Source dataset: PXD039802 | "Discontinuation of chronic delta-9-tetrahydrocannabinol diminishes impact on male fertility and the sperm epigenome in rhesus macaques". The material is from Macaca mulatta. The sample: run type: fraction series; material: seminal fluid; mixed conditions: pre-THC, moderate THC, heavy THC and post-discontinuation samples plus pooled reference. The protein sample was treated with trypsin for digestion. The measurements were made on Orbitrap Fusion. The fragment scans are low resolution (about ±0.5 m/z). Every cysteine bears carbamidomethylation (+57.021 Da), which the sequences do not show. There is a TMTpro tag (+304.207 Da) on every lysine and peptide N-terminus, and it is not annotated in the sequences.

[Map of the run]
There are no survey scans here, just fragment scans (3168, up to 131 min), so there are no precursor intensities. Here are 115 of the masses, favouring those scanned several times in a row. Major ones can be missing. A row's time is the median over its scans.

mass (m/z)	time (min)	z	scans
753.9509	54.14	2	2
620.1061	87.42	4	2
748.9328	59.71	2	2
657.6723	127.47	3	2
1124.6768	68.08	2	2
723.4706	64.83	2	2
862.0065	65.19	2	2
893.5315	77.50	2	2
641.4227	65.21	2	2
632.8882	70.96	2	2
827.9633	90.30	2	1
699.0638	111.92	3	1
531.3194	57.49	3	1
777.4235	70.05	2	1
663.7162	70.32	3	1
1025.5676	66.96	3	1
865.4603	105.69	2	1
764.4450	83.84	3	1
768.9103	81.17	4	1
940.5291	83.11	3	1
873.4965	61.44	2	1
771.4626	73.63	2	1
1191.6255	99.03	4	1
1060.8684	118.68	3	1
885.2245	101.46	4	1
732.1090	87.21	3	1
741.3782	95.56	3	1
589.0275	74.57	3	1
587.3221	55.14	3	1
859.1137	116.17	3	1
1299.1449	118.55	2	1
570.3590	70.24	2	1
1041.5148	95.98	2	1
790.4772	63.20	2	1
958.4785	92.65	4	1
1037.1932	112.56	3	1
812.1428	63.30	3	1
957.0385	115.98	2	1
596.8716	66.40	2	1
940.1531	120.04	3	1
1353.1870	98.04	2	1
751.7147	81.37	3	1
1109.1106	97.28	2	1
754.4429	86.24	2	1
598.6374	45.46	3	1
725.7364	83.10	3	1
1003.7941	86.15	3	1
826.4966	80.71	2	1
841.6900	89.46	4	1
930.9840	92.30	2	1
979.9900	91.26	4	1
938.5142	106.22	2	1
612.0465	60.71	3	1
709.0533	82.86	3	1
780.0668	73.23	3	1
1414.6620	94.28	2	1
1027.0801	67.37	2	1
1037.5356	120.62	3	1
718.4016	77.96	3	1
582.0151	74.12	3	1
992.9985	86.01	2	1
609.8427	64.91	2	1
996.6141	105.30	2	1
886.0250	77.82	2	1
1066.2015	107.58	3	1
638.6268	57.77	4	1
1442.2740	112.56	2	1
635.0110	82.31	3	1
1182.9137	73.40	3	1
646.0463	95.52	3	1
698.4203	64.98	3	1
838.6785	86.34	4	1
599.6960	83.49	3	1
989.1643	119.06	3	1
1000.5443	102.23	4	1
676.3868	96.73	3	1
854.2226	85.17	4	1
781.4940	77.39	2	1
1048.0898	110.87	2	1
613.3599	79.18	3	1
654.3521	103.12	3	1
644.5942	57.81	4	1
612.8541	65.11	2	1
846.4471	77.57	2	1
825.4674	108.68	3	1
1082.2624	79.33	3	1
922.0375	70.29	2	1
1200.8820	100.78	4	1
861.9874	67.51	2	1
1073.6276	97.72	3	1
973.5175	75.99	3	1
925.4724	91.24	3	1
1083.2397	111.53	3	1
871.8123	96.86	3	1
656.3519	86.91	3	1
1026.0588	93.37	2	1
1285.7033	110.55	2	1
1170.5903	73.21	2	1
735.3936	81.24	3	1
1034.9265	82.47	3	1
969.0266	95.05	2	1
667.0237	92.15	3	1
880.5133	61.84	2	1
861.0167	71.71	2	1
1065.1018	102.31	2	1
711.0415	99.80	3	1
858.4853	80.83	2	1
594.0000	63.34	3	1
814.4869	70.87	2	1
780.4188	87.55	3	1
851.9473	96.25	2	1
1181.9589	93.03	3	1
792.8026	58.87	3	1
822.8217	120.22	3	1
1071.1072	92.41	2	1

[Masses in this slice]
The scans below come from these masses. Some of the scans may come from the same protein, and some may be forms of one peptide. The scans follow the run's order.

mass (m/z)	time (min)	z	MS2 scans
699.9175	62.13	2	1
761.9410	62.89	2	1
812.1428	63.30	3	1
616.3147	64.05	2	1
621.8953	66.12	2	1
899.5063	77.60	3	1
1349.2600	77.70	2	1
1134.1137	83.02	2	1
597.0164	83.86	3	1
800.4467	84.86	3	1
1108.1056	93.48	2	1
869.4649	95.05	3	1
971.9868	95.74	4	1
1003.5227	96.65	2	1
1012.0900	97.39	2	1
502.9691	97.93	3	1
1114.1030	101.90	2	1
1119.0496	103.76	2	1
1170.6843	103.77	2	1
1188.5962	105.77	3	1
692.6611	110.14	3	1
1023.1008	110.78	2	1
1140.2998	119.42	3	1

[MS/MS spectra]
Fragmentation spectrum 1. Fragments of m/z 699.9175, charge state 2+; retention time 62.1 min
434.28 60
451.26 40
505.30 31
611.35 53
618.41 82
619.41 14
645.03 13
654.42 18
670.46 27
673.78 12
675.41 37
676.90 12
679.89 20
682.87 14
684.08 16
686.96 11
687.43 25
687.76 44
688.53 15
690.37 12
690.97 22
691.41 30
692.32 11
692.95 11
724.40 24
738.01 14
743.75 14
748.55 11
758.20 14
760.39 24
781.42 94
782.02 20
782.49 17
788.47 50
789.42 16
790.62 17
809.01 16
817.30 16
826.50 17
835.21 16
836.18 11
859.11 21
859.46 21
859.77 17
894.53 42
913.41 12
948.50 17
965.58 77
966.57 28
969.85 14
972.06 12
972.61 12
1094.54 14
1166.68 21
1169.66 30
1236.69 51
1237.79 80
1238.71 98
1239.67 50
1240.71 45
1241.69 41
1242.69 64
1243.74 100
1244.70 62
Interpretation: EALGLCK [99%]
Protein: Beta-mannosidase (MANBA, A0A1D5QDB9)
Assigned peaks:
434.28  b_1
451.26  y_1
505.30  b_2
611.35  y_2
618.41  b_3
619.41  b_3 13C
675.41  b_4
690.97  prec-H2O^2+
724.40  y_3
781.42  y_4
788.47  b_5
789.42  b_5 13C
894.53  y_5
948.50  b_6
965.58  y_6
966.57  y_6 13C

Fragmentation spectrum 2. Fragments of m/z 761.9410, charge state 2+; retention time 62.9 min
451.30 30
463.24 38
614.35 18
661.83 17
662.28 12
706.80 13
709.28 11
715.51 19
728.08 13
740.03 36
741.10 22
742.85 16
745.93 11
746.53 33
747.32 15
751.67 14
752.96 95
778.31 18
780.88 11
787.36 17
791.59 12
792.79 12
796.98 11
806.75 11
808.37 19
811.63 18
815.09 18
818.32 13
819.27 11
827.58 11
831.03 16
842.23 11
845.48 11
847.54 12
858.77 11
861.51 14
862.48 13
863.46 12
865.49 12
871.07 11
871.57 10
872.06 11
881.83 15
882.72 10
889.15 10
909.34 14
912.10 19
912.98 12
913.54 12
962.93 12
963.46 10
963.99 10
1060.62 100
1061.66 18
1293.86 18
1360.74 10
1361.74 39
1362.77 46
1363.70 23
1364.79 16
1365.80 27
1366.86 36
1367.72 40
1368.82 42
Interpretation: GTPTFTYK [99%]
Protein: Syntaxin binding protein 2 (STXBP2, A0A1D5RCV4)
Assigned peaks:
451.30  y_1
463.24  b_2
614.35  y_2
715.51  y_3
752.96  prec-H2O^2+
808.37  b_5
845.48  y_4-NH3
862.48  y_4
963.46  y_5
1060.62  y_6
1061.66  y_6 13C

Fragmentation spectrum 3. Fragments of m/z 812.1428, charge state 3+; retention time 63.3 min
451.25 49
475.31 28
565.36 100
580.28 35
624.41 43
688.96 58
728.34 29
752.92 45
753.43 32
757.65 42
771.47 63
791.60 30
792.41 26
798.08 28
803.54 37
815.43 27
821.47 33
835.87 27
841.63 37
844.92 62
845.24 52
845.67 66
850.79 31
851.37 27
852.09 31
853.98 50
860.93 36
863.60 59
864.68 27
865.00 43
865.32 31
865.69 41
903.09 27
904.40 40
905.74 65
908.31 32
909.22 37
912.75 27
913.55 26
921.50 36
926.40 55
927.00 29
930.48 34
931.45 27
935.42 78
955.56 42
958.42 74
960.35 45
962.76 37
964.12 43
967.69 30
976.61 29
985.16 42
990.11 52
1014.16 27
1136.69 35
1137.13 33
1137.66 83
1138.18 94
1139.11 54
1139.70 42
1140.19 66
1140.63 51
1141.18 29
Interpretation: KIVLGQEQDSYGGK [99%]
Protein: Pentraxin family member (APCS, F7H1V9)
Assigned peaks:
451.25  y_1
475.31  b_3^2+
565.36  y_3
688.96  b_7^2+
728.34  y_4
752.92  b_8^2+
815.43  y_5
853.98  b_10^2+
927.00  b_11-NH3^2+ or b_11-H2O^2+
930.48  y_6
935.42  b_11^2+
964.12  b_12^2+

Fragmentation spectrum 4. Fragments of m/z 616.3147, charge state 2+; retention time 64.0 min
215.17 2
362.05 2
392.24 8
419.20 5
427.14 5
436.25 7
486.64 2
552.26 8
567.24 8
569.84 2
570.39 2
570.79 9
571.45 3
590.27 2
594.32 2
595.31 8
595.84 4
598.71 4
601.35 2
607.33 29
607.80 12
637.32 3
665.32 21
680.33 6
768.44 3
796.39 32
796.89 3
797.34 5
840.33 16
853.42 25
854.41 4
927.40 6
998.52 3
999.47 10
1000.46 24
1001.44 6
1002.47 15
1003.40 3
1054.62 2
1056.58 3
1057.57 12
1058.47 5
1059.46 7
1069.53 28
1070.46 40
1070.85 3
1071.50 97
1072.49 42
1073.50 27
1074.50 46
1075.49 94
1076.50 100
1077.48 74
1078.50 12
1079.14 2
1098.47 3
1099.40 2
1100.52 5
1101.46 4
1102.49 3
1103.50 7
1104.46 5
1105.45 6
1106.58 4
Interpretation: SCLMGFGR [99%]
Protein: Defensin beta 129 (DEFB129, A0A5F7ZCK1)
Assigned peaks:
215.17  y_2-NH3
392.24  b_1
419.20  y_4-NH3
436.25  y_4
552.26  b_2
567.24  y_5
607.33  prec-H2O^2+
637.32  a_3
665.32  b_3
680.33  y_6
796.39  b_4
840.33  y_7
853.42  b_5
854.41  b_5 13C
1000.46  b_6
1001.44  b_6 13C
1057.57  b_7
1058.47  b_7 13C

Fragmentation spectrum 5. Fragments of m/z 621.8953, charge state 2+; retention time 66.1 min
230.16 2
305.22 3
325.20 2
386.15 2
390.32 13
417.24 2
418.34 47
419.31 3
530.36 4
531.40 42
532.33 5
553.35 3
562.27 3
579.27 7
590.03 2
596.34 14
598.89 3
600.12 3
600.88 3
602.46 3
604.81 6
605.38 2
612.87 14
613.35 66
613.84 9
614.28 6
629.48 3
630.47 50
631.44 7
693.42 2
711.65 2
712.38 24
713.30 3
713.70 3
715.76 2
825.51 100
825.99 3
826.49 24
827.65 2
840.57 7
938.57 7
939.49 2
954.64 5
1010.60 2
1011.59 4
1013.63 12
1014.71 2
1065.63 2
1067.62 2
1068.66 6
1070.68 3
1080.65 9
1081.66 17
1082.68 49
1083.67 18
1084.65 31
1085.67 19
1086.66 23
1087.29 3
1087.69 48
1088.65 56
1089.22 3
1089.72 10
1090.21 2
Interpretation: IIVPLNNR [99%]
Protein: Joining chain of multimeric IgA and IgM (JCHAIN, A0A5F7ZI29)
Assigned peaks:
386.15  y_3-NH3
390.32  a_1
418.34  b_1
419.31  b_1 13C
531.40  b_2
532.33  b_2 13C
596.34  y_5-NH3
602.46  a_3
612.87  prec-H2O^2+
613.35  y_5
630.47  b_3
631.44  b_3 13C
712.38  y_6
713.30  y_6 13C
825.51  y_7
840.57  b_5
954.64  b_6
1068.66  b_7

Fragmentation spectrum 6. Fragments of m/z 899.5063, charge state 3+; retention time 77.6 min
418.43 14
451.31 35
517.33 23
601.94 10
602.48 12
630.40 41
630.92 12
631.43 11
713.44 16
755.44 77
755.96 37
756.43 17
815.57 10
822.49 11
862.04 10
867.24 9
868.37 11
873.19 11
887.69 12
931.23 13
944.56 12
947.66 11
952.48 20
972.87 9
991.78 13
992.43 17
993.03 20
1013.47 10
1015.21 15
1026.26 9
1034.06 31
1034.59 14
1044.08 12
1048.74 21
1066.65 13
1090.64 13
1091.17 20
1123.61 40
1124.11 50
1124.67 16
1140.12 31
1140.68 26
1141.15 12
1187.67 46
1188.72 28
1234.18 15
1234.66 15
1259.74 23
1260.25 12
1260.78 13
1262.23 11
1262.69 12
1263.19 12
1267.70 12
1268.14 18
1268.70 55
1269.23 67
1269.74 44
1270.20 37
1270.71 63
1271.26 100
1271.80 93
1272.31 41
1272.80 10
Interpretation: IVLGQEQDSYGGKFDK [99%]
Protein: Pentraxin family member (APCS, F7H1V9)
Assigned peaks:
418.43  b_1
451.31  y_1
517.33  b_2
601.94  y_5^2+
602.48  a_3
630.40  b_3
713.44  y_3
755.44  y_8^2+
815.57  b_5
944.56  b_6
993.03  b_13^2+
1034.06  y_13^2+
1090.64  y_14^2+
1123.61  b_15^2+
1140.12  y_15^2+
1187.67  b_8
1188.72  b_8 13C
1259.74  y_6

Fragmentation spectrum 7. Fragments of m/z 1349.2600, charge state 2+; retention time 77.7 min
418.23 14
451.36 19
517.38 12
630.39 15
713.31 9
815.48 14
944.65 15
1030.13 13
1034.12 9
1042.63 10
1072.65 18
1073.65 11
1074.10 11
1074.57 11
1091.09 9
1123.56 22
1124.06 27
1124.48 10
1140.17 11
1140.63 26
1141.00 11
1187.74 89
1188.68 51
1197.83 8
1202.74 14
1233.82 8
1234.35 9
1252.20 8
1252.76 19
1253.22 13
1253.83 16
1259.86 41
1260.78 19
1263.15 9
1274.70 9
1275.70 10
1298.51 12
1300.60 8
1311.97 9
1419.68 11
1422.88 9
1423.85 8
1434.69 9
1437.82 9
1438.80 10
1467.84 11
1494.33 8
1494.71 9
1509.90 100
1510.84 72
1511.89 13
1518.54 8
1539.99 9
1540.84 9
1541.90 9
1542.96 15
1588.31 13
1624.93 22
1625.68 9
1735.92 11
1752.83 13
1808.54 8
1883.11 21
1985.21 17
Interpretation: IVLGQEQDSYGGKFDK selected as M+1 [99%]
Protein: Pentraxin family member (APCS, F7H1V9)
Assigned peaks:
418.23  b_1
451.36  y_1
517.38  b_2
630.39  b_3
713.31  y_3
815.48  b_5
944.65  b_6
1034.12  y_13^2+
1072.65  b_7
1073.65  b_7 13C
1140.17  y_15^2+
1187.74  b_8
1188.68  b_8 13C
1202.74  y_5
1259.86  y_6
1260.78  y_6 13C
1274.70  b_9
1419.68  b_10-H2O
1422.88  y_7
1423.85  y_7 13C
1437.82  b_10
1494.71  b_11
1509.90  y_8
1510.84  y_8 13C
1624.93  y_9
1735.92  y_10-NH3
1752.83  y_10

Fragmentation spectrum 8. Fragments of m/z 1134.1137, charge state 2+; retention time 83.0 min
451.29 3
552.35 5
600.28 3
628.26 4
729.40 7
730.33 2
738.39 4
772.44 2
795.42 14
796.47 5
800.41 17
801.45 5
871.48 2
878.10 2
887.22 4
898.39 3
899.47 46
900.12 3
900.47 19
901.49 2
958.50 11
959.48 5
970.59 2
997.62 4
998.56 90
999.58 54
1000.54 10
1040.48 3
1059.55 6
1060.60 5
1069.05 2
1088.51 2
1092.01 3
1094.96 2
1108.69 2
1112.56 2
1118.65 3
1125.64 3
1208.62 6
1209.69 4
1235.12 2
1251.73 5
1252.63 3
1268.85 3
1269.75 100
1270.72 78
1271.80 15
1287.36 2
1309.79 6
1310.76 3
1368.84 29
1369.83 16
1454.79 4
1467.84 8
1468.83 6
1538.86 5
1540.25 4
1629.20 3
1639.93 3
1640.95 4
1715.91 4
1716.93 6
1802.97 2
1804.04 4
Interpretation: CYTAVVPLTYGGETK [99%]
Protein: Joining chain of multimeric IgA and IgM (JCHAIN, A0A5F7ZI29)
Assigned peaks:
451.29  y_1
552.35  y_2
600.28  a_2
628.26  b_2
729.40  b_3
730.33  b_3 13C
738.39  y_4
772.44  a_4
795.42  y_5
796.47  y_5 13C
800.41  b_4
801.45  b_4 13C
871.48  a_5
899.47  b_5
958.50  y_6
959.48  y_6 13C
970.59  a_6
998.56  b_6
999.58  b_6 13C
1059.55  y_7
1060.60  y_7 13C
1208.62  b_8
1209.69  b_8 13C
1251.73  y_9-H2O
1269.75  y_9
1270.72  y_9 13C
1309.79  b_9
1310.76  b_9 13C
1368.84  y_10
1369.83  y_10 13C
1454.79  b_10-H2O
1467.84  y_11
1468.83  y_11 13C
1538.86  y_12
1639.93  y_13
1640.95  y_13 13C
1715.91  b_13
1802.97  y_14

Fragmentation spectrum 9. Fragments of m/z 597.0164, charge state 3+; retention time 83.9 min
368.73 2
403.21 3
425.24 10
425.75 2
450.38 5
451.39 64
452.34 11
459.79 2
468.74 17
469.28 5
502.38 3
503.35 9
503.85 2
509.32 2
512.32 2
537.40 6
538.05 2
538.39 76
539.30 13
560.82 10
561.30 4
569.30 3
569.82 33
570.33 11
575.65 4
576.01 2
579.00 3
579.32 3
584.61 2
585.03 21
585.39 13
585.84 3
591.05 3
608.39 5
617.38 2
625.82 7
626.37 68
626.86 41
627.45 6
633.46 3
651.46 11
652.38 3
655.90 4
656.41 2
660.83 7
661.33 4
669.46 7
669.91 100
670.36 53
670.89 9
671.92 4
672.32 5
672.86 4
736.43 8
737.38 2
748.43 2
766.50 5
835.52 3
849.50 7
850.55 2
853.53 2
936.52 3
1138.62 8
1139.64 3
Interpretation: GFVQLSSDLSK [99%]
Protein: Sialate O-acetylesterase (EGK_07044, G7NCV8)
Assigned peaks:
425.24  b_5^2+
451.39  y_1
452.34  y_1 13C
459.79  b_6-H2O^2+
468.74  b_6^2+
503.35  b_7-H2O^2+
509.32  b_2
538.39  y_2
539.30  y_2 13C
560.82  b_8-H2O^2+
569.82  b_8^2+
608.39  b_3
626.37  b_9^2+
633.46  y_3-H2O
651.46  y_3
652.38  y_3 13C
669.91  b_10^2+
736.43  b_4
737.38  b_4 13C
748.43  y_4-H2O
766.50  y_4
835.52  y_5-H2O
849.50  b_5
850.55  b_5 13C
853.53  y_5
936.52  b_6
1138.62  b_8
1139.64  b_8 13C

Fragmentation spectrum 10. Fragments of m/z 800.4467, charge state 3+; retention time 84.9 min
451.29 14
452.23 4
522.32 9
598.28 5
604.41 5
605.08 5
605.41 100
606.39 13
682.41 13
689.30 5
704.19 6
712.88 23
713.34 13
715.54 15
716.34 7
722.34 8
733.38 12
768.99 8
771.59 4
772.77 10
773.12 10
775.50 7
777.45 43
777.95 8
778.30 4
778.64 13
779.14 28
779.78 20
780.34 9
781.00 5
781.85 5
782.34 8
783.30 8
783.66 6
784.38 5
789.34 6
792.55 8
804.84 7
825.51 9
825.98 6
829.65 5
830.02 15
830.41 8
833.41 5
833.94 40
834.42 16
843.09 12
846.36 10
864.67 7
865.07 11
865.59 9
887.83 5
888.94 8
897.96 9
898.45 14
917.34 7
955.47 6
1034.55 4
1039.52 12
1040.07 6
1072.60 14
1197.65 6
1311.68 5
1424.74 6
Interpretation: LQTQQMYNLELQPGK [99%]
Protein: Beta-mannosidase (MANBA, A0A1D5QDB9)
Assigned peaks:
451.29  y_1
452.23  y_1 13C
605.41  y_3
606.39  y_3 13C
712.88  b_9^2+
715.54  y_4-H2O
733.38  y_4
775.50  b_4
777.45  b_10^2+
833.94  b_11^2+
846.36  y_5
888.94  b_12-H2O^2+
898.45  b_12^2+
1034.55  b_6
1197.65  b_7
1311.68  b_8
1424.74  b_9

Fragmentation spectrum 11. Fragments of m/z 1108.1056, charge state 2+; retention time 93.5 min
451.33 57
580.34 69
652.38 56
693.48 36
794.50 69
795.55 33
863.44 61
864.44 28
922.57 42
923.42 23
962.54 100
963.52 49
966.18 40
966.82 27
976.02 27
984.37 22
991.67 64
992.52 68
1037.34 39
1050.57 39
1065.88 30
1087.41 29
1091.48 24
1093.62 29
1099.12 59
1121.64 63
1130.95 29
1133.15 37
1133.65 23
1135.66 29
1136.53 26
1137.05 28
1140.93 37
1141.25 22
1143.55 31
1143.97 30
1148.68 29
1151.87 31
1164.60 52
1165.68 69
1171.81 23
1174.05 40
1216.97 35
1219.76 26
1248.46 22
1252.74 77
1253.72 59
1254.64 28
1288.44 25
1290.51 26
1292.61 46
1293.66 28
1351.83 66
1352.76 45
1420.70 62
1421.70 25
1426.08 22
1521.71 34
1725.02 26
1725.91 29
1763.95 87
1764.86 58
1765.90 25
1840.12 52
Interpretation: AGGPFEVMAQQTLEK selected as M+1 [99%]
Protein: Sialate O-acetylesterase (EGK_07044, G7NCV8)
Assigned peaks:
451.33  y_1
580.34  y_2
693.48  y_3
794.50  y_4
795.55  y_4 13C
863.44  b_6
864.44  b_6 13C
922.57  y_5
923.42  y_5 13C
962.54  b_7
963.52  b_7 13C
1050.57  y_6
1093.62  b_8
1121.64  y_7
1164.60  b_9
1252.74  y_8
1253.72  y_8 13C
1292.61  b_10
1293.66  b_10 13C
1351.83  y_9
1352.76  y_9 13C
1420.70  b_11
1421.70  b_11 13C
1521.71  b_12
1725.02  y_12
1725.91  y_12 13C
1763.95  b_14
1764.86  b_14 13C

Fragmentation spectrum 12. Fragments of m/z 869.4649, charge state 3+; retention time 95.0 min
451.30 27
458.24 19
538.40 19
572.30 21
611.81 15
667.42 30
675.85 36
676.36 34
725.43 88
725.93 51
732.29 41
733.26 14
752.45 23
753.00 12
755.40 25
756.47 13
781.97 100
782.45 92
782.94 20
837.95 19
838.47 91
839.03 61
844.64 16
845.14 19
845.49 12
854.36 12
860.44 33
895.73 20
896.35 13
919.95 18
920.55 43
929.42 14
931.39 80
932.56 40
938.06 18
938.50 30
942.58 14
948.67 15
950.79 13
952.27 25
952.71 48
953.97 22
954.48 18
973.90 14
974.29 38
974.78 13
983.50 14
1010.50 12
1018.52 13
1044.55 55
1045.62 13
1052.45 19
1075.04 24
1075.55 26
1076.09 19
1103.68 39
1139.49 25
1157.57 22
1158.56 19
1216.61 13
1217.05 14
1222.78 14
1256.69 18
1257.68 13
Interpretation: RDYEAIGIQVLLAQCNPSVR [90%]
Protein: Sulfate transporter (SLC26A2, A0A5F7ZUI7)
Assigned peaks:
458.24  y_4
572.30  y_5
611.81  b_8^2+
675.85  b_9^2+
725.43  b_10^2+
732.29  y_6
733.26  y_6 13C
781.97  b_11^2+
838.47  b_12^2+
860.44  y_7
931.39  y_8
932.56  y_8 13C
938.50  b_14^2+
1018.52  b_15^2+
1044.55  y_9
1045.62  y_9 13C
1052.45  b_6
1075.55  b_16^2+
1157.57  y_10
1158.56  y_10 13C
1216.61  b_19^2+
1222.78  b_8
1256.69  y_11
1257.68  y_11 13C

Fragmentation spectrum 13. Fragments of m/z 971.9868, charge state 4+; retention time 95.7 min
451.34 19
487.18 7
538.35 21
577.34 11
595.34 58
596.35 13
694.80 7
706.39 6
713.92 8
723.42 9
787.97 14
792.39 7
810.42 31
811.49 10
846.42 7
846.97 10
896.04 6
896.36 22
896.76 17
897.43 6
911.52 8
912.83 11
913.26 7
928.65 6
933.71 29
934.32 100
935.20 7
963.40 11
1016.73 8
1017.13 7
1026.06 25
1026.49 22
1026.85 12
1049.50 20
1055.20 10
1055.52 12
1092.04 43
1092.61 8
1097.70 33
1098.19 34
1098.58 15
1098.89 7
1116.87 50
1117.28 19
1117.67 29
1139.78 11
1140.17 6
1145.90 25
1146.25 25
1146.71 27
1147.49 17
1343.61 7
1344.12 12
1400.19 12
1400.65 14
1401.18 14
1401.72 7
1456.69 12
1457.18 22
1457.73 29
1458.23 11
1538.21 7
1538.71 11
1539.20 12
Interpretation: SPHWGSTYSVSVVETDYDHYALLYSQGSK [90%]
Protein: Prostaglandin-H2 D-isomerase (PTGDS, F7EEW0)
Assigned peaks:
451.34  y_1
487.18  y_6^2+
538.35  y_2
577.34  y_3-H2O
595.34  y_3
596.35  y_3 13C
706.39  y_4-NH3
723.42  y_4
810.42  y_5
811.49  y_5 13C
846.42  b_13^2+
896.36  b_21^3+
1026.06  b_24^3+
1055.20  b_25^3+
1097.70  y_16^2+
1116.87  b_27^3+
1145.90  b_28^3+
1344.12  b_21^2+
1400.65  b_22^2+
1538.71  b_24^2+

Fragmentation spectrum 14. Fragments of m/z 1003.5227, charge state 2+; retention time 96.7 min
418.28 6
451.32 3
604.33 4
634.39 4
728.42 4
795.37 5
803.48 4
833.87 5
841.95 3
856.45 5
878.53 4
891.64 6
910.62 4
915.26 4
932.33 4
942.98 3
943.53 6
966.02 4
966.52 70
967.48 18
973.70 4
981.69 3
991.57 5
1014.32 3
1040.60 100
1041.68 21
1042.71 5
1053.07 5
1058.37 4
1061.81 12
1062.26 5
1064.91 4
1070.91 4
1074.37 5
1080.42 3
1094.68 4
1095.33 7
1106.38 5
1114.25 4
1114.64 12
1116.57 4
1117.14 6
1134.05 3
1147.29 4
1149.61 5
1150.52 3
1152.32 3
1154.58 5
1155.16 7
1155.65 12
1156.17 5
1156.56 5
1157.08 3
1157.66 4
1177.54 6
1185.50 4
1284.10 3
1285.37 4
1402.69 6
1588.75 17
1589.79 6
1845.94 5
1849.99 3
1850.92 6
Interpretation: IWCSDPSPGIVAFPR [90%]
Protein: Tyrosine-protein kinase receptor (NTRK2, F7DGW1)
Assigned peaks:
418.28  b_1
604.33  b_2
856.45  y_8
943.53  y_9
966.52  b_5
967.48  b_5 13C
1040.60  y_10
1041.68  y_10 13C
1150.52  b_7
1155.65  y_11
1402.69  y_13
1588.75  y_14
1589.79  y_14 13C

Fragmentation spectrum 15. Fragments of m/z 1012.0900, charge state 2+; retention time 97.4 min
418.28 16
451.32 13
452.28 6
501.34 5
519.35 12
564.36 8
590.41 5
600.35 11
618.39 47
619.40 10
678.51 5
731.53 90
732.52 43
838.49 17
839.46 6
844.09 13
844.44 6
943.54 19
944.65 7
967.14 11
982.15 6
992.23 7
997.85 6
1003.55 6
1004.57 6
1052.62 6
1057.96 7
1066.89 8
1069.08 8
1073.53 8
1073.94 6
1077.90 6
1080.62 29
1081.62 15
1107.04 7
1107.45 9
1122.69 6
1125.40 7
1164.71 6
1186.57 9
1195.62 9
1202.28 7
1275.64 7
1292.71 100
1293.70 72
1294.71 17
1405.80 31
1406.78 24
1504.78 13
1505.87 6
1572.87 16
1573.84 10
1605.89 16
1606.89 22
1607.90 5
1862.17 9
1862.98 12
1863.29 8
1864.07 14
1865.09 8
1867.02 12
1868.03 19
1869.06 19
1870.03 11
Interpretation: LTVLPDEICNLK [99%]
Protein: Leucine-rich repeat-containing protein 57 (LRRC57, F7G5L7)
Assigned peaks:
418.28  b_1
451.32  y_1
501.34  b_2-H2O
519.35  b_2
564.36  y_2
590.41  a_3
600.35  b_3-H2O
618.39  b_3
619.40  b_3 13C
678.51  y_3
731.53  b_4
732.52  b_4 13C
838.49  y_4
839.46  y_4 13C
943.54  b_6
944.65  b_6 13C
1080.62  y_6
1081.62  y_6 13C
1195.62  y_7
1275.64  y_8-NH3
1292.71  y_8
1293.70  y_8 13C
1405.80  y_9
1406.78  y_9 13C
1504.78  y_10
1505.87  y_10 13C
1572.87  b_11
1573.84  b_11 13C
1605.89  y_11

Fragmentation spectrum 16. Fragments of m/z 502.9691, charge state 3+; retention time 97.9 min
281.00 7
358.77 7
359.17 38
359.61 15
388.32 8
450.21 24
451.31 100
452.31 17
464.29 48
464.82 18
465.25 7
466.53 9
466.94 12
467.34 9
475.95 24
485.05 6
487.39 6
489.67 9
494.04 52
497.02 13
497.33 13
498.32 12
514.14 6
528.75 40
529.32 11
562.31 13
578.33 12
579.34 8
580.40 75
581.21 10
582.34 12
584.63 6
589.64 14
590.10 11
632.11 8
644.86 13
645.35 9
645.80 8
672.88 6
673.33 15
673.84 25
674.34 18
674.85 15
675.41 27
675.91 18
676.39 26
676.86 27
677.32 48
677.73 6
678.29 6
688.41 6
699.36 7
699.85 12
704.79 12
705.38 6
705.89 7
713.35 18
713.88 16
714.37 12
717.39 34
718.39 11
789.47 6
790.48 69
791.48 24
Interpretation: LCVLHEK [75%] or anything else [25%]
Protein: Albumin (ALB, Q28522), if the peptide is right
Assigned peaks:
359.17  y_3^2+
451.31  y_1
452.31  y_1 13C
464.29  b_5^2+
497.02  prec-H2O^3+
528.75  b_6^2+
562.31  y_2-H2O
578.33  b_2
580.40  y_2
581.21  y_2 13C
677.32  b_3
699.36  y_3-H2O
717.39  y_3
718.39  y_3 13C
790.48  b_4
791.48  b_4 13C

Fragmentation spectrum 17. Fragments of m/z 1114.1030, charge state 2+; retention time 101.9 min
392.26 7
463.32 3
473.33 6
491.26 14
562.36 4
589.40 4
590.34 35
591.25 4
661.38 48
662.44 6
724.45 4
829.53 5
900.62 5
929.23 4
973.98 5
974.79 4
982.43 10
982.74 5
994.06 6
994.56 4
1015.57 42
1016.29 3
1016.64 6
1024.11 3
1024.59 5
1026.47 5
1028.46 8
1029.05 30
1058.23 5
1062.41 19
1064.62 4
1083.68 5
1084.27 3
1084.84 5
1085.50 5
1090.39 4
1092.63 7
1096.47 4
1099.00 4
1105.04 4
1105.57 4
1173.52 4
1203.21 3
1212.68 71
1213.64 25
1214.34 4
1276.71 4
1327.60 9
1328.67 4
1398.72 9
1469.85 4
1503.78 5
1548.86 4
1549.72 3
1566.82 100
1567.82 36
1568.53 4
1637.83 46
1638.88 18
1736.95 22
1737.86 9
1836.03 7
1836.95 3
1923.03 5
Interpretation: SVVAPAADGGFNLTSTFLR [99%]
Protein: Prostaglandin-H2 D-isomerase (PTGDS, F7EEW0)
Assigned peaks:
392.26  b_1
463.32  a_2
473.33  b_2-H2O
491.26  b_2
562.36  a_3
590.34  b_3
591.25  b_3 13C
661.38  b_4
662.44  b_4 13C
724.45  y_6
829.53  b_6
900.62  b_7
1015.57  b_8
1105.04  prec-H2O^2+
1212.68  y_11
1213.64  y_11 13C
1276.71  b_11
1327.60  y_12
1328.67  y_12 13C
1398.72  y_13
1469.85  y_14
1503.78  b_13
1548.86  y_15-H2O
1566.82  y_15
1567.82  y_15 13C
1637.83  y_16
1638.88  y_16 13C
1736.95  y_17
1737.86  y_17 13C
1836.03  y_18
1836.95  y_18 13C
1923.03  b_17-NH3

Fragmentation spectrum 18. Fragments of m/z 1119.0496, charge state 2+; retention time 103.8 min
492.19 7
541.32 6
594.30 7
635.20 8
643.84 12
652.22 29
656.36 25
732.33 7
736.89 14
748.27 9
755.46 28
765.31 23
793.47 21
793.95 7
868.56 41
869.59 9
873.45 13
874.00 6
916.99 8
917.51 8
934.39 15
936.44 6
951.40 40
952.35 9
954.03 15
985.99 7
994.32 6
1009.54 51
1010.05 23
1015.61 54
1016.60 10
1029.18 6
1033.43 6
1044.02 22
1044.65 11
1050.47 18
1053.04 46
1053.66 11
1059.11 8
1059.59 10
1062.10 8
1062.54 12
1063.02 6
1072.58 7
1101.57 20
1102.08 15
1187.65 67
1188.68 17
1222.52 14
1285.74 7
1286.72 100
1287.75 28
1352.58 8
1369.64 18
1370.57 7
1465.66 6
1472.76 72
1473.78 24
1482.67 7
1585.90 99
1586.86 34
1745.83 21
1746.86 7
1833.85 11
Interpretation: VHDVLFGDVWLCSGQSN [99%]
Protein: Sialate O-acetylesterase (EGK_07044, G7NCV8)
Assigned peaks:
492.19  y_5
541.32  b_2
594.30  b_8^2+
635.20  y_6-NH3
643.84  b_9^2+
652.22  y_6
656.36  b_3
736.89  b_10^2+
748.27  y_7-NH3
755.46  b_4
765.31  y_7
793.47  b_11^2+
868.56  b_5
869.59  b_5 13C
873.45  b_12^2+
916.99  b_13^2+
934.39  y_8-NH3
951.40  y_8
952.35  y_8 13C
1009.54  b_15^2+
1015.61  b_6
1016.60  b_6 13C
1033.43  y_9-NH3
1044.65  a_7
1050.47  y_9
1053.04  b_16^2+
1072.58  b_7
1187.65  b_8
1188.68  b_8 13C
1222.52  y_11
1286.72  b_9
1287.75  b_9 13C
1352.58  y_12-NH3
1369.64  y_12
1370.57  y_12 13C
1465.66  y_13-NH3
1472.76  b_10
1473.78  b_10 13C
1482.67  y_13
1585.90  b_11
1586.86  b_11 13C
1745.83  b_12
1746.86  b_12 13C
1833.85  y_16

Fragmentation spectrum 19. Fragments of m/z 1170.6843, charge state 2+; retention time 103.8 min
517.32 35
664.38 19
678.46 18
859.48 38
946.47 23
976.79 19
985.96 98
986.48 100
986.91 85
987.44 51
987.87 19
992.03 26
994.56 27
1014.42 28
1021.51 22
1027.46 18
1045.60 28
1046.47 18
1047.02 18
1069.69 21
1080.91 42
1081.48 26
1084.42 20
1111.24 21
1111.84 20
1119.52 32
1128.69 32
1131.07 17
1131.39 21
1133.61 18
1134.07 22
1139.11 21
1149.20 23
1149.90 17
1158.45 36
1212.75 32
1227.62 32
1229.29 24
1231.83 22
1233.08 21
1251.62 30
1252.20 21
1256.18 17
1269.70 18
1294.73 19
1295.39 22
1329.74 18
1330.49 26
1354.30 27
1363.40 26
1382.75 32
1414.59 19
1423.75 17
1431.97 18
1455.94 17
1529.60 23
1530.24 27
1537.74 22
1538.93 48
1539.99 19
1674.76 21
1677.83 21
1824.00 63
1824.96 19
Interpretation: VLPVGDEVVGIVGYTSK [99%]
Protein: 5'-nucleotidase (NT5E, F7GPZ7)
Assigned peaks:
517.32  b_2
664.38  y_10^2+
859.48  y_5
1128.69  y_8
1212.75  b_9
1227.62  y_9
1269.70  b_10
1382.75  b_11
1455.94  y_11
1538.93  b_13
1539.99  b_13 13C
1824.00  y_15
1824.96  y_15 13C

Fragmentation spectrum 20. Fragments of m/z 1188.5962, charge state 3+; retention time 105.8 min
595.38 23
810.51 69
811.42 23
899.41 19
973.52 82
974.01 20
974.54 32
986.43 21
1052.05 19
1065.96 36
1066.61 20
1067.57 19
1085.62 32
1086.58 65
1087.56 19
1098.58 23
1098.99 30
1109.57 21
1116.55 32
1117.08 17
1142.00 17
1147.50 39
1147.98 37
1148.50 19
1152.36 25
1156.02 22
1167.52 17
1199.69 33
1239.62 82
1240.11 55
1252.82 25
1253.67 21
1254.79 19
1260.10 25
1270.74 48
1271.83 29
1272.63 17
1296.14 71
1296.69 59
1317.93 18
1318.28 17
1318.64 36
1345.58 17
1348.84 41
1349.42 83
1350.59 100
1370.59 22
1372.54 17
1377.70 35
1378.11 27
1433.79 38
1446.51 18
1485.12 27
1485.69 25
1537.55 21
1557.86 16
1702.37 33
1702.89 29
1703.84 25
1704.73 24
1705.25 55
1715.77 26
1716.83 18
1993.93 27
Relative to scan 13, this peptide measures about 321.15 Da lighter. Recurring here: that scan's y_3 and y_5. Moved by the same mass, divided by the ion's charge: scan 13's b_22^2+ to 1239.62 (b_19^2+ here), b_24^2+ to 1377.70 (b_21^2+ here).
Interpretation: WGSTYSVSVVETDYDHYALLYSQGSK [99%]
Protein: Prostaglandin-H2 D-isomerase (PTGDS, F7EEW0)
Assigned peaks:
595.38  y_3
810.51  y_5
811.42  y_5 13C
899.41  b_5
973.52  y_6
986.43  b_6
1065.96  b_16^2+
1085.62  b_7
1086.58  y_7
1087.56  y_7 13C
1147.98  b_17^2+
1199.69  y_8
1239.62  b_19^2+
1270.74  y_9
1271.83  y_9 13C
1296.14  b_20^2+
1370.59  b_10
1377.70  b_21^2+
1433.79  y_10
1485.12  b_23^2+
1537.55  y_25^2+
1715.77  b_13
1716.83  b_13 13C
1993.93  b_15

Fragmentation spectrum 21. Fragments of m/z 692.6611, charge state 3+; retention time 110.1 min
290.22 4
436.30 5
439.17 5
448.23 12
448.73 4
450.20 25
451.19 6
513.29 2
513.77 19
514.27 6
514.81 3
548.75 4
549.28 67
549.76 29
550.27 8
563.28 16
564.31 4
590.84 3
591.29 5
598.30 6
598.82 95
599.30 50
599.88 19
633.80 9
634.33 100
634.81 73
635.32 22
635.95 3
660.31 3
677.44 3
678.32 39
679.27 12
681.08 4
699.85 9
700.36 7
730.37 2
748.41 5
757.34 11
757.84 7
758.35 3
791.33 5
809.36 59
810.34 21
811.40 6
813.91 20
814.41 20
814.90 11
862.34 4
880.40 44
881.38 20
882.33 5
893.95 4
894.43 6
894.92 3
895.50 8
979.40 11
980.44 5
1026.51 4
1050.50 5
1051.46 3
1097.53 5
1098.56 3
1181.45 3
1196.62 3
Interpretation: MPNTFMAVAMDLCDR [99%]
Protein: Sialate O-acetylesterase (EGK_07044, G7NCV8)
Assigned peaks:
290.22  y_2
436.30  b_1
448.23  b_5^2+
450.20  y_3
451.19  y_3 13C
513.77  b_6^2+
549.28  b_7^2+
563.28  y_4
564.31  y_4 13C
591.29  y_10^2+
598.82  b_8^2+
634.33  b_9^2+
660.31  y_5-H2O
678.32  y_5
679.27  y_5 13C
699.85  b_10^2+
730.37  b_4-H2O
748.41  b_4
757.34  b_11^2+
791.33  y_6-H2O
809.36  y_6
810.34  y_6 13C
813.91  b_12^2+
862.34  y_7-H2O
880.40  y_7
881.38  y_7 13C
893.95  b_13^2+
895.50  b_5
979.40  y_8
980.44  y_8 13C
1026.51  b_6
1050.50  y_9
1051.46  y_9 13C
1097.53  b_7
1098.56  b_7 13C
1181.45  y_10
1196.62  b_8

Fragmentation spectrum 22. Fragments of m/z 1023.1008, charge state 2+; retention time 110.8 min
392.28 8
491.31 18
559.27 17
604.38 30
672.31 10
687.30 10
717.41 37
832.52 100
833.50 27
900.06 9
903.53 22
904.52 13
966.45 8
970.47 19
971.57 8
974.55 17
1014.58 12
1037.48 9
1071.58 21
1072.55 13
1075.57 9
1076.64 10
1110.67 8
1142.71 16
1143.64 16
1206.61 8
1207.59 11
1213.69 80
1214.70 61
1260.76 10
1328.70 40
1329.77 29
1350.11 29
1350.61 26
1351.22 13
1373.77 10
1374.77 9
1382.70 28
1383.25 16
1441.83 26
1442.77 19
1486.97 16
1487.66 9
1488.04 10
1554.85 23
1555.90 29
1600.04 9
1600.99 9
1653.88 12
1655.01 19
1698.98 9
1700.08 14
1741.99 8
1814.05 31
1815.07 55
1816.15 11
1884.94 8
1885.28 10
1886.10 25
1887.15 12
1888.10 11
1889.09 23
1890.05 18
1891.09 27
Interpretation: SVLLDAATGQLLLVDGR [99%]
Protein: Phospholipase B-like (PLBD2, A0A5F7ZMA3)
Assigned peaks:
392.28  b_1
491.31  b_2
559.27  y_5
604.38  b_3
672.31  y_6
717.41  b_4
832.52  b_5
833.50  b_5 13C
903.53  b_6
904.52  b_6 13C
970.47  y_9
971.57  y_9 13C
974.55  b_7
1071.58  y_10
1072.55  y_10 13C
1075.57  b_8
1142.71  y_11
1213.69  y_12
1214.70  y_12 13C
1260.76  b_10
1328.70  y_13
1329.77  y_13 13C
1373.77  b_11
1374.77  b_11 13C
1441.83  y_14
1442.77  y_14 13C
1486.97  b_12
1554.85  y_15
1600.04  b_13
1600.99  b_13 13C
1653.88  y_16
1698.98  b_14
1814.05  b_15

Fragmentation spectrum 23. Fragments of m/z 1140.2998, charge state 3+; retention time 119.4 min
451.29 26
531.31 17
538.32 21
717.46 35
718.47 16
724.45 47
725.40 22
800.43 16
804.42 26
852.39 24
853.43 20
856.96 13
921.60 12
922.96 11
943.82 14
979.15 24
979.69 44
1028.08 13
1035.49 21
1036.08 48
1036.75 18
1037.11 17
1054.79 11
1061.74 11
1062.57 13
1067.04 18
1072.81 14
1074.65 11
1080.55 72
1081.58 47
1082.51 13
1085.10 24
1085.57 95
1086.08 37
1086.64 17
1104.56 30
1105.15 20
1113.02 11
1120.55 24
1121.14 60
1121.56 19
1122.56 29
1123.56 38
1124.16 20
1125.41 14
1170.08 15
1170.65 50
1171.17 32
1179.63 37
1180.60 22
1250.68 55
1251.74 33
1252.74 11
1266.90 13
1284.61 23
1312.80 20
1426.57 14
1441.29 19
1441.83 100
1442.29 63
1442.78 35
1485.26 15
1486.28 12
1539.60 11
Interpretation: ILSVSPIQAEQELEDLVAVDLQWSK [90%]
Protein: Sialate O-acetylesterase (EGK_07044, G7NCV8)
Assigned peaks:
451.29  y_1
531.31  b_2
538.32  y_2
717.46  b_4
718.47  b_4 13C
724.45  y_3
725.40  y_3 13C
800.43  b_12^2+
804.42  b_5
852.39  y_4
856.96  b_13^2+
921.60  b_14^2+
979.15  b_15^2+
1035.49  b_16^2+
1062.57  y_6-H2O
1080.55  y_6
1081.58  y_6 13C
1085.57  b_17^2+
1120.55  b_18^2+
1170.65  b_19^2+
1179.63  y_7
1180.60  y_7 13C
1250.68  y_8
1251.74  y_8 13C
1441.29  b_23^2+
1485.26  b_24^2+

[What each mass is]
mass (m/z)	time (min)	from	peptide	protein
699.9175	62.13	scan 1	EALGLCK	MANBA
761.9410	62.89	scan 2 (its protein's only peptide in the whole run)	GTPTFTYK	STXBP2 (rests on one peptide)
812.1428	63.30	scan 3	KIVLGQEQDSYGGK	APCS
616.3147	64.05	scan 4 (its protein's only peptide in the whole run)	SCLMGFGR	DEFB129 (rests on one peptide)
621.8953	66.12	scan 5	IIVPLNNR	JCHAIN
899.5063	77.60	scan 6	IVLGQEQDSYGGKFDK	APCS
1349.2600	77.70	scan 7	IVLGQEQDSYGGKFDK selected as M+1	APCS
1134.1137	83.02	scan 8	CYTAVVPLTYGGETK	JCHAIN
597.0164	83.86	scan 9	GFVQLSSDLSK	Sialate O-acetylesterase (G7NCV8)
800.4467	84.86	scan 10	LQTQQMYNLELQPGK	MANBA
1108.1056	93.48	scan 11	AGGPFEVMAQQTLEK selected as M+1	Sialate O-acetylesterase (G7NCV8)
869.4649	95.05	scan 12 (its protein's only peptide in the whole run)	RDYEAIGIQVLLAQCNPSVR	SLC26A2 (rests on one peptide)
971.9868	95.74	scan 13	SPHWGSTYSVSVVETDYDHYALLYSQGSK	PTGDS
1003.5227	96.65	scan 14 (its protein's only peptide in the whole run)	IWCSDPSPGIVAFPR	NTRK2 (rests on one peptide)
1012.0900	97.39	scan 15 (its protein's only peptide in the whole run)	LTVLPDEICNLK	LRRC57 (rests on one peptide)
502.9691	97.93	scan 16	LCVLHEK (uncertain)	ALB, if the peptide is right
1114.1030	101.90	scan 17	SVVAPAADGGFNLTSTFLR	PTGDS
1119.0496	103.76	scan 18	VHDVLFGDVWLCSGQSN	Sialate O-acetylesterase (G7NCV8)
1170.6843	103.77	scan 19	VLPVGDEVVGIVGYTSK	NT5E
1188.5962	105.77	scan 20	WGSTYSVSVVETDYDHYALLYSQGSK	PTGDS
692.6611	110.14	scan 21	MPNTFMAVAMDLCDR	Sialate O-acetylesterase (G7NCV8)
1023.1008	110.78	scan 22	SVLLDAATGQLLLVDGR	PLBD2
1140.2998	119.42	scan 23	ILSVSPIQAEQELEDLVAVDLQWSK	Sialate O-acetylesterase (G7NCV8)

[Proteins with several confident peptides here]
- Scans 1 and 10: 2 peptides of Beta-mannosidase (MANBA, A0A1D5QDB9). These scans cover residues 258-272 and 795-801 of its 919 residues.
- Scans 3, 6 and 7: 2 peptides of Pentraxin family member (APCS, F7H1V9). These scans cover residues 149-165 of its 223 residues.
- Scans 5 and 8: 2 peptides of Joining chain of multimeric IgA and IgM (JCHAIN, A0A5F7ZI29). These scans cover residues 118-125 and 187-201 of its 215 residues.
- Scans 9, 11, 18, 21 and 23: 5 peptides of Sialate O-acetylesterase (EGK_07044, G7NCV8). These scans cover residues 143-157, 164-180, 206-230, 371-381 and 407-421 of its 575 residues.
- Scans 13, 17 and 20: 3 peptides of Prostaglandin-H2 D-isomerase (PTGDS, F7EEW0). These scans cover residues 67-85 and 109-137 of its 190 residues.